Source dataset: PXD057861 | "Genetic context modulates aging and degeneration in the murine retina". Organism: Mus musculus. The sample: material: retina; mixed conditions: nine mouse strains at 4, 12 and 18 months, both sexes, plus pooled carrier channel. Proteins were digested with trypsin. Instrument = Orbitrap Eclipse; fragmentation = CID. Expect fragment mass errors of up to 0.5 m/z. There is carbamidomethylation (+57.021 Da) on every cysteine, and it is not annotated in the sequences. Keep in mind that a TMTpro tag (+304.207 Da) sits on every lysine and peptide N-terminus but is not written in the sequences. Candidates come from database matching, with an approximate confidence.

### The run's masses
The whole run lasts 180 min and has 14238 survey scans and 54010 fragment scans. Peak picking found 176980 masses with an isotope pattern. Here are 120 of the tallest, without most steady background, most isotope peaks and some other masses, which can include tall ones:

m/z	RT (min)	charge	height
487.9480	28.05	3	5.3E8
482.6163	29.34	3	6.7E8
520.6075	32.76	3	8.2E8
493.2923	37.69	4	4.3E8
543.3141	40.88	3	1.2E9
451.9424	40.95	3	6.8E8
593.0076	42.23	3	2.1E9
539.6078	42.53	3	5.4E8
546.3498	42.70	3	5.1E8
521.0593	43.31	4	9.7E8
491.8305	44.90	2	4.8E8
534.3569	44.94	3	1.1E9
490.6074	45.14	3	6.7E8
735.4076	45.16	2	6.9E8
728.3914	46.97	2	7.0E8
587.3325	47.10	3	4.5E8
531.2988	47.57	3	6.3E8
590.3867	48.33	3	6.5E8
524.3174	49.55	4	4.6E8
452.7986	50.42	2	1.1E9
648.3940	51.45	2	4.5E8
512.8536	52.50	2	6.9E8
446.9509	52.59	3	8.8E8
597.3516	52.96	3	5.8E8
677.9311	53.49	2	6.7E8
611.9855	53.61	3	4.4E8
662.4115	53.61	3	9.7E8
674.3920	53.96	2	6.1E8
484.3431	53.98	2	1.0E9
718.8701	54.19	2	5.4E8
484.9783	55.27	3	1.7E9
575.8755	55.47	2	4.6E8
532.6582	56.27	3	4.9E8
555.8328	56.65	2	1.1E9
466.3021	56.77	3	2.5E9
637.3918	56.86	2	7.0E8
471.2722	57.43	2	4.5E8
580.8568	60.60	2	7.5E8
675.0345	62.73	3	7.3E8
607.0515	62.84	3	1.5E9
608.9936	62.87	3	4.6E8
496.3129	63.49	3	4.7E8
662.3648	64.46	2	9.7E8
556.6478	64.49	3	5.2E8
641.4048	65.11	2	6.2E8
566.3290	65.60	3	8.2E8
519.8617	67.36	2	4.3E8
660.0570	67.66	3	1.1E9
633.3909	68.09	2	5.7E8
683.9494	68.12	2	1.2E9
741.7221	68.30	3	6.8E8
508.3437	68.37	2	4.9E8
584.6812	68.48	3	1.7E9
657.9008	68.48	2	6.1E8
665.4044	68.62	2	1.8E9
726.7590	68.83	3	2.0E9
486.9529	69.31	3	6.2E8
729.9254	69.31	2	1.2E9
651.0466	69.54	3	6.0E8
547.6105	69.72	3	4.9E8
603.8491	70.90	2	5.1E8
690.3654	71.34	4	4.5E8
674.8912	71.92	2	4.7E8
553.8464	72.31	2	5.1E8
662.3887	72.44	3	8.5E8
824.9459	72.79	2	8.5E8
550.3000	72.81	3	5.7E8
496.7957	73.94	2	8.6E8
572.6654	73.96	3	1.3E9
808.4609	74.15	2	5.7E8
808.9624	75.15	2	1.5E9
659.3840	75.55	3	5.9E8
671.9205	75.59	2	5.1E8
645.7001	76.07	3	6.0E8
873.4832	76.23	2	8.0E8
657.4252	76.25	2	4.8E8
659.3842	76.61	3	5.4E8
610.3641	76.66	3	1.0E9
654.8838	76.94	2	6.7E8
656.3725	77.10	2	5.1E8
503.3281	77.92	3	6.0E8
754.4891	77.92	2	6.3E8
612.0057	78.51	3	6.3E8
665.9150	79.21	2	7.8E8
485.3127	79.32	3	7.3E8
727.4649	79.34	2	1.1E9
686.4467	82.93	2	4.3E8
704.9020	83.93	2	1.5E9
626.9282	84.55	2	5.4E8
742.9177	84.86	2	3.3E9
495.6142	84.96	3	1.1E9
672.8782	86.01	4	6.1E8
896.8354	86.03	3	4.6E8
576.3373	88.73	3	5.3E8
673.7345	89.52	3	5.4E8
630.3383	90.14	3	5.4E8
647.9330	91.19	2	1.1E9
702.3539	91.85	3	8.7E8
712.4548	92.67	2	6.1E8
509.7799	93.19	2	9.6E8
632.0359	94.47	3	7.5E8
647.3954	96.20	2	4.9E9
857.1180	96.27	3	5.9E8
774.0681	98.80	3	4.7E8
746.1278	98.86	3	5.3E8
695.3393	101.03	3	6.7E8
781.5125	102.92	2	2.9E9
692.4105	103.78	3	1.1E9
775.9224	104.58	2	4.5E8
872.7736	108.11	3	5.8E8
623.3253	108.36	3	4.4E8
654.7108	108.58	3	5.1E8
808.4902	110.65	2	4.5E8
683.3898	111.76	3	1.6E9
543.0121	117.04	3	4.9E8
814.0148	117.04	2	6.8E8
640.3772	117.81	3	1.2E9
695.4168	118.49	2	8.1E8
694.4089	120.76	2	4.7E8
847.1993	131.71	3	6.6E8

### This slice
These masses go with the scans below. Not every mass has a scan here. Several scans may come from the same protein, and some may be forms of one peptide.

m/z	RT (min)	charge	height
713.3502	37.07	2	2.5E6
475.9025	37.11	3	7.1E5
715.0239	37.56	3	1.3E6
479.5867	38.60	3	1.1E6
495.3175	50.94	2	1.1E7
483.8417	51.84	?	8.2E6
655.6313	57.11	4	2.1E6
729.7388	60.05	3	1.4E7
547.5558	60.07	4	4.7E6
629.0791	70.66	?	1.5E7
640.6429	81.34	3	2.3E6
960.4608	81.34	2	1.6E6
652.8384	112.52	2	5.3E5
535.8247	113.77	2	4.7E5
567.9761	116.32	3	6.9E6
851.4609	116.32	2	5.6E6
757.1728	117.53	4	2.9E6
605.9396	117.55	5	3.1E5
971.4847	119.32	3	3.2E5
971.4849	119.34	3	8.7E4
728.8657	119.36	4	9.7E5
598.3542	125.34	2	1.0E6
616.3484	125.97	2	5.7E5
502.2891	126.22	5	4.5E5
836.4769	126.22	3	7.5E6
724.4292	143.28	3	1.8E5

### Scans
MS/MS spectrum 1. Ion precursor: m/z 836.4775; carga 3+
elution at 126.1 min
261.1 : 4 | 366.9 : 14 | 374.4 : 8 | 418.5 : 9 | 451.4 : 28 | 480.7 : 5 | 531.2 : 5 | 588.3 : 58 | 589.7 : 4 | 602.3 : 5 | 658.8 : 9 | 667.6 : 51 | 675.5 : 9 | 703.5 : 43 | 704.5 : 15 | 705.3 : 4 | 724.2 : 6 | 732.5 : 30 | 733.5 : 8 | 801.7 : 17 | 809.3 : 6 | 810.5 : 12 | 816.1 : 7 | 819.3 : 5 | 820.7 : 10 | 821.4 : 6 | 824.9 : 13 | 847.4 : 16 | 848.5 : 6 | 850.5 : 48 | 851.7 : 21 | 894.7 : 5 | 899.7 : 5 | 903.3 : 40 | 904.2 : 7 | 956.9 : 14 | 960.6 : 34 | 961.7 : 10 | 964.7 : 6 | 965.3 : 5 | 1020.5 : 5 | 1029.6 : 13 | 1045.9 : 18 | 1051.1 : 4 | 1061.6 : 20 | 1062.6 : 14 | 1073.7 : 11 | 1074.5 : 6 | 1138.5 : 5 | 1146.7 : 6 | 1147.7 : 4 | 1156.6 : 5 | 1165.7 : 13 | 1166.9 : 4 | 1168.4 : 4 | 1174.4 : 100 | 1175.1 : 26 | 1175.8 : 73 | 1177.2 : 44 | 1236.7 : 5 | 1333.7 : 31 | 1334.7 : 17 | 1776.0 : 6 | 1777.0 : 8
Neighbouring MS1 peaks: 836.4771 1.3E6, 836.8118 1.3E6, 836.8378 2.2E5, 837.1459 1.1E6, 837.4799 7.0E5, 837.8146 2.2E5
Labelled peaks: 451.4 -> y1 +K; 675.5 -> y3 +SH; 732.5 -> y4 +G; 366.9 -> y4(2+); 847.4 -> y5 +D; 480.7 -> y6(2+) +I; 1073.7 -> y7 +L; 1236.7 -> y8 +Y; 1333.7 -> y9 +P; 667.6 -> y9(2+); 724.2 -> y10(2+) +L; 903.3 -> y13(2+) +FPN; 1045.9 -> y16(2+) +GLD; 418.5 -> b1 +L; 703.5 -> b4 +GLD; 850.5 -> b5 +F; 1061.6 -> b7 +PN; 1174.4 -> b8 +L; 1776.0 -> b13; 820.7 -> y12-H2O(2+); 1156.6 -> b8-H2O; 588.3 -> y2 or b3; 658.8 -> y9-H2O(2+) or y9-NH3(2+); 704.5 -> b4+i; 733.5 -> y4+i; 848.5 -> y5+i; 851.7 -> b5+i; 1062.6 -> b7+i; 1074.5 -> y7+i; 1334.7 -> y9+i; 1777.0 -> b13+i
ID: LGLDFPNLPYLIDGSHK (99%)
Protein: Glutathione S-transferase Mu 1 (Gstm1, P10649) (or a close relative)

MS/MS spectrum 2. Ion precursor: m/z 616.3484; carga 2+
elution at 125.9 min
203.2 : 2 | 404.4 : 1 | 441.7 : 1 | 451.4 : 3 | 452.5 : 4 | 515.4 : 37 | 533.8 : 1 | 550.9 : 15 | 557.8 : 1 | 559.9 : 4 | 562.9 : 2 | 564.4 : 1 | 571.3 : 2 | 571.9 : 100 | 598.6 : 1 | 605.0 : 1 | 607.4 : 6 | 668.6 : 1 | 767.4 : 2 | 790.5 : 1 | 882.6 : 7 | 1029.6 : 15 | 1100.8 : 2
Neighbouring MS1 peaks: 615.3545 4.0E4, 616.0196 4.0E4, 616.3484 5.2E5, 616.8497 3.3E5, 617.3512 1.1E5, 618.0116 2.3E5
Labelled peaks: 203.2 -> y2 +LA; 882.6 -> b5; 1029.6 -> b6 +F; 607.4 -> precursor-H2O(2+)
ID: VTYVDFLA (90%)
Protein: Glutathione S-transferase Mu 1 (Gstm1, P10649) (or a close relative)

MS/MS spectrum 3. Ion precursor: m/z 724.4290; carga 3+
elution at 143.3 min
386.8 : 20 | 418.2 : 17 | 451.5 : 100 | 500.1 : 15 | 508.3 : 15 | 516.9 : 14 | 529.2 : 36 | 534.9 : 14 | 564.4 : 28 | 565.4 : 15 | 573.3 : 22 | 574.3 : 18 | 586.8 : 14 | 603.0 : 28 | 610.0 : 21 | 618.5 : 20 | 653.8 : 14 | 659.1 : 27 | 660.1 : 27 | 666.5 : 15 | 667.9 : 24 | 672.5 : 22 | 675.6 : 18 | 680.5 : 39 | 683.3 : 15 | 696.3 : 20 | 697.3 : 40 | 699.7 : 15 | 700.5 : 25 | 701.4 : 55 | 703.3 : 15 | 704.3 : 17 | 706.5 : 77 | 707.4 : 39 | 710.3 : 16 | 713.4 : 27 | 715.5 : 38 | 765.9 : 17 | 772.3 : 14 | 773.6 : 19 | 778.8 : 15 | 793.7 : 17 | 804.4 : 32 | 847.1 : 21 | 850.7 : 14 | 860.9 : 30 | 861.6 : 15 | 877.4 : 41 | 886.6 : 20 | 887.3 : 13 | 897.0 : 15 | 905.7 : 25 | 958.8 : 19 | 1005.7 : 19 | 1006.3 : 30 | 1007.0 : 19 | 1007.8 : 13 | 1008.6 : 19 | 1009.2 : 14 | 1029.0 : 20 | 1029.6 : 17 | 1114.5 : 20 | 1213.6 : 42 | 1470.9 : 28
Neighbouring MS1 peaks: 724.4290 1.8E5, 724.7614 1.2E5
Labelled peaks: 451.5 -> y1 +K; 564.4 -> y2 +L; 701.4 -> y3 +H; 772.3 -> y4 +A; 386.8 -> y4(2+); 958.8 -> y5 +W; 529.2 -> y6(2+) +V; 586.8 -> y7(2+) +D; 877.4 -> y12(2+); 418.2 -> b1 +L; 773.6 -> b4 +PEE; 886.6 -> b5 +L; 500.1 -> b6(2+) +L; 1114.5 -> b7 +D; 1213.6 -> b8 +V; 1470.9 -> b10 +WA; 804.4 -> b11(2+) +H; 860.9 -> b12(2+) +L
ID: LPEELLDVWAHLK (99%)
Protein: Leucine-rich repeat, immunoglobulin-like domain and transmembrane domain-containing protein 1 (Lrit1, Q8K099)

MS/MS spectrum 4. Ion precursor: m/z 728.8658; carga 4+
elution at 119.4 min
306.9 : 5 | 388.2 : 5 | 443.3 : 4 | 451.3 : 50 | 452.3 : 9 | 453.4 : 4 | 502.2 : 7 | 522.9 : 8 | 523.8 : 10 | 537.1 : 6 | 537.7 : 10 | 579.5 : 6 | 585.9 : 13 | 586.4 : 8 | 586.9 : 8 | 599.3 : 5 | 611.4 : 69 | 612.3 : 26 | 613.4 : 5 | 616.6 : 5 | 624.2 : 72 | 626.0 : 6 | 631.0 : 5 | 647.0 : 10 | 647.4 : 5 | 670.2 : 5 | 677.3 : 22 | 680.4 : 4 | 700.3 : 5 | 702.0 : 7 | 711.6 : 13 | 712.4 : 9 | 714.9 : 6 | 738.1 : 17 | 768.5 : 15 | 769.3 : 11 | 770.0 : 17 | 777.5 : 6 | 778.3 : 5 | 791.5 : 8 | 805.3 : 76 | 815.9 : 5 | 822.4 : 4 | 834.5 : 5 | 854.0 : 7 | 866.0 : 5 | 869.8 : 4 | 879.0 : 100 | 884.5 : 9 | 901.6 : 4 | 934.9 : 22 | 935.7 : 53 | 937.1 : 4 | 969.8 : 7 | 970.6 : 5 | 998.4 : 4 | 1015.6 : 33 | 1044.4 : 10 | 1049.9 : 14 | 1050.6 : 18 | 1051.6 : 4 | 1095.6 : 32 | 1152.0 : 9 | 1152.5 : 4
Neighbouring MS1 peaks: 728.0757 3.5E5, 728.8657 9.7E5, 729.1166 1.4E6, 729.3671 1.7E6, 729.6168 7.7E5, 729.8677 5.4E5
Labelled peaks: 451.3 -> y1 +K; 611.4 -> y2 +C; 884.5 -> y4 +CL; 1044.4 -> y5 +C; 522.9 -> y5(2+); 805.3 -> b13(2+); 934.9 -> b15(2+) +FL; 1152.0 -> b18(2+) +CCL; 452.3 -> y1+i; 612.3 -> y2+i
ID: IDYGTGHEAAFAAFLCCLCK (90%)
Protein: Serine/threonine-protein phosphatase 2A activator (Ptpa, P58389)

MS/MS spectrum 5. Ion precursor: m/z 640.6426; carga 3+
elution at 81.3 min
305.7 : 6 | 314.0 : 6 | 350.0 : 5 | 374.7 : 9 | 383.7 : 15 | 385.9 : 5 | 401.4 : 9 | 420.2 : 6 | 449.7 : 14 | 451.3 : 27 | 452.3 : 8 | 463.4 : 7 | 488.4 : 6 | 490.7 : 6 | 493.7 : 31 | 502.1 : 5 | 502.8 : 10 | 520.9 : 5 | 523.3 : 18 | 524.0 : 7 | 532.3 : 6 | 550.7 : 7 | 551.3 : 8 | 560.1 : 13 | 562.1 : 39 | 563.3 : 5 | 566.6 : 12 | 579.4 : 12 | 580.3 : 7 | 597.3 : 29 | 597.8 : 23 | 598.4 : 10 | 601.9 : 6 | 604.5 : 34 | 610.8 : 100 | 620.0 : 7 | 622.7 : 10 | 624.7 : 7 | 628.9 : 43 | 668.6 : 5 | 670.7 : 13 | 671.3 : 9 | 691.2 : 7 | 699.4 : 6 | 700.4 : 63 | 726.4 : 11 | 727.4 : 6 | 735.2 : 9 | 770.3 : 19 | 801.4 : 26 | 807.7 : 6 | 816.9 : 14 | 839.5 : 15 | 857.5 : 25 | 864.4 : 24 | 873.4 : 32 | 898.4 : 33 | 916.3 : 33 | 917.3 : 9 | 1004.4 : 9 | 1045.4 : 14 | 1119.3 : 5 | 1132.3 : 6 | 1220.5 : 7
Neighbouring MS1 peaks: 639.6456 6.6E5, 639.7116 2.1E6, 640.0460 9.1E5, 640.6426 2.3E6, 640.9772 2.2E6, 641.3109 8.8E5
Labelled peaks: 488.4 -> y4; 700.4 -> y6 +PD; 801.4 -> y7 +T; 401.4 -> y7(2+); 916.3 -> y8 +D; 532.3 -> y9(2+) +F; 463.4 -> b2 +GT; 770.3 -> b4 +FC; 857.5 -> b5 +S; 1004.4 -> b6 +F; 502.8 -> b6(2+); 560.1 -> b7(2+) +D; 1220.5 -> b8 +T; 610.8 -> b8(2+); 816.9 -> b12(2+); 873.4 -> b13(2+) +I; 449.7 -> y8-H2O(2+); 523.3 -> y9-H2O(2+); 839.5 -> b5-H2O; 551.3 -> b7-H2O(2+); 601.9 -> b8-H2O(2+); 864.4 -> b13-H2O(2+); 917.3 -> y8+i
ID: GTFCSFDTPDEAIR (99%)
Protein: 4-aminobutyrate aminotransferase, mitochondrial (Abat, P61922)

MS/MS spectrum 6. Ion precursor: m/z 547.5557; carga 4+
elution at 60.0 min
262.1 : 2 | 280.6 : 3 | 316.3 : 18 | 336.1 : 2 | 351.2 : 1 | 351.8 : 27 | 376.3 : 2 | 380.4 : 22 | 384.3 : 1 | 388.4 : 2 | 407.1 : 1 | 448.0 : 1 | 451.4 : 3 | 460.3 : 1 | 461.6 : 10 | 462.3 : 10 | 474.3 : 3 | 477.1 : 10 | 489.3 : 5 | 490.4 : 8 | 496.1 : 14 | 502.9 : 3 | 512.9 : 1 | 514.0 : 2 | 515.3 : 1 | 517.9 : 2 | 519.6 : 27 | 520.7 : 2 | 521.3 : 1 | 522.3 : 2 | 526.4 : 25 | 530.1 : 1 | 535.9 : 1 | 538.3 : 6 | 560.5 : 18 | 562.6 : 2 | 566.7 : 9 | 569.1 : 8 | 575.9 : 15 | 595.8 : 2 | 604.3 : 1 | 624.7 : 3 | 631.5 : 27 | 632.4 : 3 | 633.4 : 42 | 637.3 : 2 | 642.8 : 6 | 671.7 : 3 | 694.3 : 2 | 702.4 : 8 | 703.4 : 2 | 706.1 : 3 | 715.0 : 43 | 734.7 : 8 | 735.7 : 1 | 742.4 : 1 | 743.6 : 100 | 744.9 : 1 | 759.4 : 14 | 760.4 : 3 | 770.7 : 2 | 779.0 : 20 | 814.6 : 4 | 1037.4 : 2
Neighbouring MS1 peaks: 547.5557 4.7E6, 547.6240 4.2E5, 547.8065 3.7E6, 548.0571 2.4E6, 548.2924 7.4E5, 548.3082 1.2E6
Labelled peaks: 490.4 -> y4; 526.4 -> y6(2+) +EK; 575.9 -> y7(2+) +V; 715.0 -> y9(2+) +YD; 477.1 -> y9(3+); 743.6 -> y10(2+) +G; 496.1 -> y10(3+); 779.0 -> y11(2+) +A; 814.6 -> y12(2+) +A; 489.3 -> b2 +AL; 560.5 -> b3 +A; 631.5 -> b4 +A; 316.3 -> b4(2+); 702.4 -> b5 +A; 351.8 -> b5(2+); 759.4 -> b6 +G; 380.4 -> b6(2+); 1037.4 -> b8 +YD; 569.1 -> b9(2+) +V; 461.6 -> b7(2+) or y5(2+); 519.6 -> b8(2+) or y11(3+); 633.4 -> y8(2+) or b10(2+); 632.4 -> b4+i; 703.4 -> b5+i; 760.4 -> b6+i
ID: ALAAAGYDVEKNNSR (99%)
Protein: Histone H1.4 (H1-4, P43274) (or a close relative)

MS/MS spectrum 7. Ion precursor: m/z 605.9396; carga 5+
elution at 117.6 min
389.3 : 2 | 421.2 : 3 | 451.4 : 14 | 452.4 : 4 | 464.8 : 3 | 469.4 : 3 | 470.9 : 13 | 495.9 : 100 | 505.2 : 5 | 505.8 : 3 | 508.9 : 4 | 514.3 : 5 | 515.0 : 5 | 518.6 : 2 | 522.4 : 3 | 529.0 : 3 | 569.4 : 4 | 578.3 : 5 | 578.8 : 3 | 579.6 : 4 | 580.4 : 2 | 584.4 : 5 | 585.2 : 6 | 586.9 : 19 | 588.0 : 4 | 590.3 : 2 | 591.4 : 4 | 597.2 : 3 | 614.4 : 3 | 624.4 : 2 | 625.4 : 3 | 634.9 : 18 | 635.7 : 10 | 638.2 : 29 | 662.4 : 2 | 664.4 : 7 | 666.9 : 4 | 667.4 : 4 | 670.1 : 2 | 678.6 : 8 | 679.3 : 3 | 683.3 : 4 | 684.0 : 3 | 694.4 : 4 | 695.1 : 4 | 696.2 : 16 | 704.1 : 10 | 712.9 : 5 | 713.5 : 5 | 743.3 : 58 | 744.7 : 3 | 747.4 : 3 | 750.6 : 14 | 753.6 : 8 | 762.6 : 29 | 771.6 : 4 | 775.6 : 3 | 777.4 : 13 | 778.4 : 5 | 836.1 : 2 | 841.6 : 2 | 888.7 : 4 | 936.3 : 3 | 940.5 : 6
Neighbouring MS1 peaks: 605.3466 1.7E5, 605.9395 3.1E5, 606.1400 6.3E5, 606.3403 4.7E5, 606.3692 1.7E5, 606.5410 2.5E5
Labelled peaks: 451.4 -> y1 +K; 522.4 -> y2 +A; 638.2 -> y9(2+); 743.3 -> y11(2+) +PI; 495.9 -> y11(3+); 586.9 -> y14(3+) +SSV; 696.2 -> y17(3+) +SQI; 750.6 -> y18(3+) +Y; 664.4 -> b3 +MLD; 777.4 -> b4 +L; 634.9 -> b8(2+); 762.6 -> b11-H2O(2+); 470.9 -> y6(2+) or b5(2+); 452.4 -> y1+i; 778.4 -> b4+i
ID: MLDLYSQISSVPIGYNHPALAK (99%)
Protein: 4-aminobutyrate aminotransferase, mitochondrial (Abat, P61922)

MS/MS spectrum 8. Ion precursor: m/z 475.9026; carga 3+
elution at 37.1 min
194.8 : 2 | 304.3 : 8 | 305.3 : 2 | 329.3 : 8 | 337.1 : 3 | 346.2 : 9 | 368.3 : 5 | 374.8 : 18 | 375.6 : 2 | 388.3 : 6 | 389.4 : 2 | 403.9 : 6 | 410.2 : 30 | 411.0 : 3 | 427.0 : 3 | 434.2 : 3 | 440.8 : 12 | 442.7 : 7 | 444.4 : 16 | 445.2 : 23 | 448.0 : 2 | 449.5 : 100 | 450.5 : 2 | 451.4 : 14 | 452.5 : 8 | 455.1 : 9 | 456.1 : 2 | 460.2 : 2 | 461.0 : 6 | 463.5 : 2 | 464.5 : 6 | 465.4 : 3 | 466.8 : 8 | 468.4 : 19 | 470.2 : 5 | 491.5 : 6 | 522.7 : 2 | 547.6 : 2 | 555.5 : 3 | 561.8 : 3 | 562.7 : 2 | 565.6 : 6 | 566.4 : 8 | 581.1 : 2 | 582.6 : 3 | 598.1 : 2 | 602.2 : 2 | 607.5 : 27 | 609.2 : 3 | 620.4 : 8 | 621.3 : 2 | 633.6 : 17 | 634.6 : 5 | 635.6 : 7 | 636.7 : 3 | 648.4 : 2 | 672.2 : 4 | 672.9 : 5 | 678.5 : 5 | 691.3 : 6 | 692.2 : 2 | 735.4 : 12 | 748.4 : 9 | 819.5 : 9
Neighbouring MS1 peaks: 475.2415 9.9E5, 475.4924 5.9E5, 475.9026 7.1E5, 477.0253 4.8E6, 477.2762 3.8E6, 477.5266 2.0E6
Labelled peaks: 329.3 -> y3 +GPR; 444.4 -> y4 +D; 304.3 -> y5(2+) +Y; 735.4 -> y7 +GA; 368.3 -> y7(2+); 403.9 -> y8(2+) +A; 468.4 -> y9(2+) +E; 620.4 -> b3 +GEE; 748.4 -> b5 +AG; 374.8 -> b5(2+); 819.5 -> b6 +A; 410.2 -> b6(2+); 621.3 -> b3+i
ID: GEEAGAYDGPR (99%)
Protein: Protein disulfide-isomerase A3 (Pdia3, P27773)

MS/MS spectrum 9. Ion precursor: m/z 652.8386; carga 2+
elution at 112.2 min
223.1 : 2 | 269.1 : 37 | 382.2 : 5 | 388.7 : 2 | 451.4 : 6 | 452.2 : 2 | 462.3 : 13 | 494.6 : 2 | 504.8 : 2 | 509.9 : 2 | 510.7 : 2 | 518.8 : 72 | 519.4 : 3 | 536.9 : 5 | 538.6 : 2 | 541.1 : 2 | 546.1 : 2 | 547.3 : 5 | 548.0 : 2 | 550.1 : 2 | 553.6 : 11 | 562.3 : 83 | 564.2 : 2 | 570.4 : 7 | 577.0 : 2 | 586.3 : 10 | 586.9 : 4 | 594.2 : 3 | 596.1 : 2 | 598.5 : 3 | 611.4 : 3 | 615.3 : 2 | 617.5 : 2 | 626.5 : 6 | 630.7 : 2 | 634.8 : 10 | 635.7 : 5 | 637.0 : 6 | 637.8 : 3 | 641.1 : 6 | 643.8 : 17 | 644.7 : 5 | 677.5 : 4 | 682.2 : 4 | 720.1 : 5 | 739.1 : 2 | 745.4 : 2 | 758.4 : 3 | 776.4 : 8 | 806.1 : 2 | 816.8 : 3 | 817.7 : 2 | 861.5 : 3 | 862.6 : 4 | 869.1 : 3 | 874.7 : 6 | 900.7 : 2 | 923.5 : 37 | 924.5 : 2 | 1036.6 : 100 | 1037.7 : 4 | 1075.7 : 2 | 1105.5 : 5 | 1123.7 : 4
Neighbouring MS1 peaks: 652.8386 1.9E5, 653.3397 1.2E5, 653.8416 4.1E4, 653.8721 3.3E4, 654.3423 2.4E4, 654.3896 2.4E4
Labelled peaks: 269.1 -> y2 +SY; 382.2 -> y3 +I; 547.3 -> b2 +EL; 776.4 -> b4 +ND; 923.5 -> b5 +F; 1036.6 -> b6 +I; 1123.7 -> b7 +S; 1105.5 -> b7-H2O; 519.4 -> a2; 643.8 -> precursor-H2O(2+); 924.5 -> b5+i; 1037.7 -> b6+i
ID: ELNDFISY (99%)
Protein: Protein disulfide-isomerase A3 (Pdia3, P27773)

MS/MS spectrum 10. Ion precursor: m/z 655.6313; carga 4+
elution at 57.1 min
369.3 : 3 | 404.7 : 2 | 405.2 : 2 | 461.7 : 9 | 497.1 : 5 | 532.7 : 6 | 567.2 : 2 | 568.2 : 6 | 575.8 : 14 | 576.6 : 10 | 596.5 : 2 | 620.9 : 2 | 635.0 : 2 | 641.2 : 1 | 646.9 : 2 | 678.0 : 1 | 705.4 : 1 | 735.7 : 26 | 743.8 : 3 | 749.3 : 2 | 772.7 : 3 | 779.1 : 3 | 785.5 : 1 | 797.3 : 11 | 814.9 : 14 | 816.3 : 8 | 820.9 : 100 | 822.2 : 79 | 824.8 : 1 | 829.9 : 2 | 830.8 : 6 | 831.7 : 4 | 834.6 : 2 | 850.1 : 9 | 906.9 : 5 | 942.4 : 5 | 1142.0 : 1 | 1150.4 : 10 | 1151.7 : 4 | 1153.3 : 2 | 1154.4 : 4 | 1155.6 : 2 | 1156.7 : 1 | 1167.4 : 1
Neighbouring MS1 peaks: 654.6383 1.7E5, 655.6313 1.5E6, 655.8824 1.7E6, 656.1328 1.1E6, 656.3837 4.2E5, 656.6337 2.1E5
Against scan 6, this peptide measures about 432.30 Da heavier. Shared peaks include that scan's y7(2+) and y11(2+). Moved by the same mass, divided by the ion's charge: that scan's b5(2+) to 568.2 (b6(2+) here), b6(2+) to 596.5 (b7(2+) here).
Labelled peaks: 1150.4 -> y7; 575.8 -> y7(2+); 779.1 -> y11(2+); 850.1 -> y13(2+) +AA; 906.9 -> y14(2+) +L; 942.4 -> y15(2+) +A; 369.3 -> b1(2+) +K; 497.1 -> b4(2+) +ALA; 568.2 -> b6(2+) +AA; 596.5 -> b7(2+) +G; 735.7 -> b9(2+) +YD; 461.7 -> b3(2+) or y5(2+)
ID: KALAAAGYDVEKNNSR (99%)
Protein: Histone H1.4 (H1-4, P43274) (or a close relative)

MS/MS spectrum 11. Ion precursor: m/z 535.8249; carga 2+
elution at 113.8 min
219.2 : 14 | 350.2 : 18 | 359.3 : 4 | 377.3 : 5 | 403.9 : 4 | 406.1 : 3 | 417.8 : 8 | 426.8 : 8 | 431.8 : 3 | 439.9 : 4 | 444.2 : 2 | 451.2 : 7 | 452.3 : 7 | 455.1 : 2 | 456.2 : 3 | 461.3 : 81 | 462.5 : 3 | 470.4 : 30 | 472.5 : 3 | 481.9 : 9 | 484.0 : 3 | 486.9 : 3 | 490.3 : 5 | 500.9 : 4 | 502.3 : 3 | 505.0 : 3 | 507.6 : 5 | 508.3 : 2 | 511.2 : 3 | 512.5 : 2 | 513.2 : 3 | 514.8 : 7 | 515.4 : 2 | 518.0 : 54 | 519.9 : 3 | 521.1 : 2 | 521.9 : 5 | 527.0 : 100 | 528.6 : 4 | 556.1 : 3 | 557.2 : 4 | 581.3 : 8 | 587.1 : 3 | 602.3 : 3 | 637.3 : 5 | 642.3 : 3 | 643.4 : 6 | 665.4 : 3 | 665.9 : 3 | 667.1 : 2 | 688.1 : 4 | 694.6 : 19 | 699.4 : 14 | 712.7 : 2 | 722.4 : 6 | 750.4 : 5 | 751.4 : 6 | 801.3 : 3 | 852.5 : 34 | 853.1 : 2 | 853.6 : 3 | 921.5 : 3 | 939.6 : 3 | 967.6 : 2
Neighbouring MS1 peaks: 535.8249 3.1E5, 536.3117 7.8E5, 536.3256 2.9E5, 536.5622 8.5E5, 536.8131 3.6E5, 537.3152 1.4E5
Labelled peaks: 219.2 -> y2 +SL; 377.3 -> y4 +GT; 490.3 -> y5 +L; 581.3 -> b2 +YL; 694.6 -> b3 +L; 751.4 -> b4 +G; 852.5 -> b5 +T; 939.6 -> b6 +S; 359.3 -> y4-H2O; 921.5 -> b6-H2O; 527.0 -> precursor-H2O(2+)
ID: YLLGTSL (95%)
Protein: Argininosuccinate synthase (Ass1, P16460)

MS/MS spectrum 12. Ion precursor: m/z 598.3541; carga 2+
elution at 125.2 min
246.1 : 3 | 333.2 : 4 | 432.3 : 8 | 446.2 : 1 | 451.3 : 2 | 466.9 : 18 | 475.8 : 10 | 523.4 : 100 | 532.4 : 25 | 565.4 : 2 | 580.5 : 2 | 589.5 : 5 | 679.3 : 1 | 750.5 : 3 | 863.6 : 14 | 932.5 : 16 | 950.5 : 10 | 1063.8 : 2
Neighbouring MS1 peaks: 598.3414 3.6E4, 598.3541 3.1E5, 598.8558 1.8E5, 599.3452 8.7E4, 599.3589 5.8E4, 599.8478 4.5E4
Labelled peaks: 246.1 -> y2 +LN; 333.2 -> y3 +S; 565.4 -> b2 +FL; 679.3 -> b3 +N; 750.5 -> b4 +A; 863.6 -> b5 +L; 950.5 -> b6 +S; 1063.8 -> b7 +L; 932.5 -> b6-H2O; 589.5 -> precursor-H2O(2+)
ID: FLNALSLN (99%)
Protein: 3-hydroxyisobutyryl-CoA hydrolase, mitochondrial (Hibch, Q8QZS1)

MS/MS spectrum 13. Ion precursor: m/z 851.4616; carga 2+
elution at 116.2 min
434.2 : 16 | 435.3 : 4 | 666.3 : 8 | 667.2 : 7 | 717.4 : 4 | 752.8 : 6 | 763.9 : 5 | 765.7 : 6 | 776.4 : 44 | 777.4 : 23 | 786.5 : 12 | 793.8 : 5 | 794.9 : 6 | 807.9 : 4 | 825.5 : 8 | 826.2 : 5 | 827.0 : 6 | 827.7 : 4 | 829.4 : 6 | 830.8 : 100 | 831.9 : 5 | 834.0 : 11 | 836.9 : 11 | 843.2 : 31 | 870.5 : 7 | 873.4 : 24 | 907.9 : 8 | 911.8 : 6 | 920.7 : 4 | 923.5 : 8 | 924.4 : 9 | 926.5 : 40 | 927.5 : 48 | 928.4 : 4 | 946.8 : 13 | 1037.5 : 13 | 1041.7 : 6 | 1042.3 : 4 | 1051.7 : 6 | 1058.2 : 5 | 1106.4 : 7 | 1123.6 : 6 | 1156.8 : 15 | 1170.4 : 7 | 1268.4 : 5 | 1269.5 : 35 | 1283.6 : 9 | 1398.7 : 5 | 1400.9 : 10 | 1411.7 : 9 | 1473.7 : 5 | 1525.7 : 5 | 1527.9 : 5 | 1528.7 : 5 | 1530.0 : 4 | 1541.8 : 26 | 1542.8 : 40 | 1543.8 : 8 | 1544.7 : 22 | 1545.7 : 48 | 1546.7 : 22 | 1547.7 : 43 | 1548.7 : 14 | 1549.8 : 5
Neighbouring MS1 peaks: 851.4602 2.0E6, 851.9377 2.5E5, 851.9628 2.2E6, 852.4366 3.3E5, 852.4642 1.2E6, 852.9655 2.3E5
Relative to scan 9, this peptide measures about 397.25 Da heavier. The peaks in common include that scan's b4, b5 and b7. Shifted by that mass: scan 9's y2 to 666.3 (y5 here).
Labelled peaks: 666.3 -> y5; 926.5 -> y7 +FI; 1041.7 -> y8 +D; 434.2 -> b1 +E; 776.4 -> b4 +LND; 923.5 -> b5 +F; 1123.6 -> b7 +IS; 1527.9 -> b10 +YLQ; 435.3 -> b1+i; 777.4 -> b4+i; 1528.7 -> b10+i
ID: ELNDFISYLQR (99%)
Protein: Protein disulfide-isomerase A3 (Pdia3, P27773)

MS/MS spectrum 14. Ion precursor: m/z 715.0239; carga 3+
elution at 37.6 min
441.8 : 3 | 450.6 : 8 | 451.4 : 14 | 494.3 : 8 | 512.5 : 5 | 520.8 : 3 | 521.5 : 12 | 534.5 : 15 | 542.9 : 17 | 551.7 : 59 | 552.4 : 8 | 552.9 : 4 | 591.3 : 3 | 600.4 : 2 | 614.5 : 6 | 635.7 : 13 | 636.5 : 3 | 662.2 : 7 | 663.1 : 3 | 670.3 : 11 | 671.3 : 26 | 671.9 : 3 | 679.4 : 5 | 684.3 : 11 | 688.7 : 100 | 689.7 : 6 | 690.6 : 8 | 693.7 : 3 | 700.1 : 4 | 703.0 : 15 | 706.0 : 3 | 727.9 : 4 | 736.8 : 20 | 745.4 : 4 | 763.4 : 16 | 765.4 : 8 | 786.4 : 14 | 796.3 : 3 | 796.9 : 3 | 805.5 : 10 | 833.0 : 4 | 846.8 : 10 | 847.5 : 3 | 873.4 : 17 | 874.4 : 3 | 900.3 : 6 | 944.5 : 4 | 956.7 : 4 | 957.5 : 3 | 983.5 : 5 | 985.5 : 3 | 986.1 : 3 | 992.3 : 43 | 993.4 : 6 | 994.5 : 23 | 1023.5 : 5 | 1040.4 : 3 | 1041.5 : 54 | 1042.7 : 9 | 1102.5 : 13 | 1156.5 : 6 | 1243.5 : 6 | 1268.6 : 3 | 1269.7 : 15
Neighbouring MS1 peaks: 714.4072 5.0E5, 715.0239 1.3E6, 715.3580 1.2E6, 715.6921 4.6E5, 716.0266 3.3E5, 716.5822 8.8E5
Labelled peaks: 451.4 -> y1 +K; 614.5 -> y2 +Y; 671.3 -> y3 +G; 786.4 -> y4 +D; 873.4 -> y5 +S; 944.5 -> y6 +A; 1041.5 -> y7 +P; 521.5 -> y7(2+); 805.5 -> y13(2+); 591.3 -> b4; 763.4 -> b6 +AT; 450.6 -> b7(2+) +H; 494.3 -> b8(2+) +S; 1102.5 -> b9 +D; 551.7 -> b9(2+); 600.4 -> b10(2+) +P; 635.7 -> b11(2+) +A; 679.4 -> b12(2+) +S; 736.8 -> b13(2+) +D; 765.4 -> b14(2+) +G; 846.8 -> b15(2+) +Y; 1023.5 -> y7-H2O; 745.4 -> b6-H2O; 542.9 -> b9-H2O(2+); 670.3 -> b12-H2O(2+); 874.4 -> y5+i; 1042.7 -> y7+i
ID: GGDGATHSDPASDGYK (99%)
Protein: Ensconsin (Map7, O88735)

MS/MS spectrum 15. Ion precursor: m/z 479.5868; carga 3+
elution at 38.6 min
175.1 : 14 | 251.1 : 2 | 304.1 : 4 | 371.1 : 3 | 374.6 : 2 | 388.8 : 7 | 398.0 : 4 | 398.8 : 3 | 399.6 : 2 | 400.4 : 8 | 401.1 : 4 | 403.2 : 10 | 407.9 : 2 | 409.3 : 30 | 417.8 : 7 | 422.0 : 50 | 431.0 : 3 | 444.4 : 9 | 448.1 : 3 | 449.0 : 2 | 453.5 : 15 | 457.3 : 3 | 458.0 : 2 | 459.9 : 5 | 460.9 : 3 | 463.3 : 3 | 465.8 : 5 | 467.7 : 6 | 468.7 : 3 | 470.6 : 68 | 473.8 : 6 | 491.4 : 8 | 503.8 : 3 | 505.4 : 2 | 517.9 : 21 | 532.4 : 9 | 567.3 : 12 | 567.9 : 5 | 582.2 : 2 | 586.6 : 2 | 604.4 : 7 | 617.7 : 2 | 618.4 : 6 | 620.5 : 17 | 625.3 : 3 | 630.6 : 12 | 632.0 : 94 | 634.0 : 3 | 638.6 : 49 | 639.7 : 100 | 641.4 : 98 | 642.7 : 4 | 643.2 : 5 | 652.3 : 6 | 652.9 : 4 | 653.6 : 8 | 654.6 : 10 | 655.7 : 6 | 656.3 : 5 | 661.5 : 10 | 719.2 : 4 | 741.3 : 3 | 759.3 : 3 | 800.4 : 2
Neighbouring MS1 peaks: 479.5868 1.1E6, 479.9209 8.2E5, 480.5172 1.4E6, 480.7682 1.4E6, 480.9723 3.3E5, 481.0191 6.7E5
Labelled peaks: 175.1 -> y1 +R; 403.2 -> y3 +VE; 532.4 -> y4 +E; 661.5 -> y5 +E; 409.3 -> y6(2+) +R; 491.4 -> b1 +W; 620.5 -> b2 +E; 453.5 -> b4(2+) +RE; 517.9 -> b5(2+) +E; 567.3 -> b6(2+) +V; 632.0 -> b7(2+) +E; 444.4 -> b4-H2O(2+)
ID: WEREEVER (98%)
Protein: Ensconsin (Map7, O88735)

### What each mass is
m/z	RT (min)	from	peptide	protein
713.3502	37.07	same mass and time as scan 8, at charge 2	GEEAGAYDGPR	Pdia3
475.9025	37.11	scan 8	GEEAGAYDGPR	Pdia3
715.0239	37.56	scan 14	GGDGATHSDPASDGYK	Map7
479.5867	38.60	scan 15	WEREEVER	Map7
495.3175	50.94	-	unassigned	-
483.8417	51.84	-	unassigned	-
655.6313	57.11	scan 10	KALAAAGYDVEKNNSR	H1-4 (or a close relative)
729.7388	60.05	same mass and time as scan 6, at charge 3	ALAAAGYDVEKNNSR	H1-4 (or a close relative)
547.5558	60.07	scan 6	ALAAAGYDVEKNNSR	H1-4 (or a close relative)
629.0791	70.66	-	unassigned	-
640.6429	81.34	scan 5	GTFCSFDTPDEAIR	Abat
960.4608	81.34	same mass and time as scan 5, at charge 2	GTFCSFDTPDEAIR	Abat
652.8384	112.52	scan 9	ELNDFISY	Pdia3
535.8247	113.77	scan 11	YLLGTSL	Ass1
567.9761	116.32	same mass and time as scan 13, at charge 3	ELNDFISYLQR	Pdia3
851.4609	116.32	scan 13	ELNDFISYLQR	Pdia3
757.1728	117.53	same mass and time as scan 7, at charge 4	MLDLYSQISSVPIGYNHPALAK	Abat
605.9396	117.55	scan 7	MLDLYSQISSVPIGYNHPALAK	Abat
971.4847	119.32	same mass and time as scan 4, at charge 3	IDYGTGHEAAFAAFLCCLCK	Ptpa
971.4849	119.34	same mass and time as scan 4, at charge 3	IDYGTGHEAAFAAFLCCLCK	Ptpa
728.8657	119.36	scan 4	IDYGTGHEAAFAAFLCCLCK	Ptpa
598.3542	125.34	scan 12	FLNALSLN	Hibch
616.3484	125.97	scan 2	VTYVDFLA	Gstm1 (or a close relative)
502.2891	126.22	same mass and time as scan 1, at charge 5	LGLDFPNLPYLIDGSHK	Gstm1 (or a close relative)
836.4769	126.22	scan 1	LGLDFPNLPYLIDGSHK	Gstm1 (or a close relative)
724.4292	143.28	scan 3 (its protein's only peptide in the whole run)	LPEELLDVWAHLK	Lrit1 (rests on one peptide)

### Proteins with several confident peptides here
- Scans 1 and 2: 2 peptides of Glutathione S-transferase Mu 1 (Gstm1, P10649). These scans cover residues 53-69 and 153-160 of its 218 residues. Each could also come from a close relative.
- Scans 5 and 7: 2 peptides of 4-aminobutyrate aminotransferase, mitochondrial (Abat, P61922). These scans cover residues 93-114 and 437-450 of its 500 residues.
- Scans 6 and 10: 2 peptides of Histone H1.4 (H1-4, P43274). These scans cover residues 64-79 of its 219 residues. Each could also come from a close relative.
- Scans 8, 9 and 13: 3 peptides of Protein disulfide-isomerase A3 (Pdia3, P27773). These scans cover residues 109-119 and 472-482 of its 505 residues.
- Scans 14 and 15: 2 peptides of Ensconsin (Map7, O88735). These scans cover residues 13-28 and 539-546 of its 730 residues.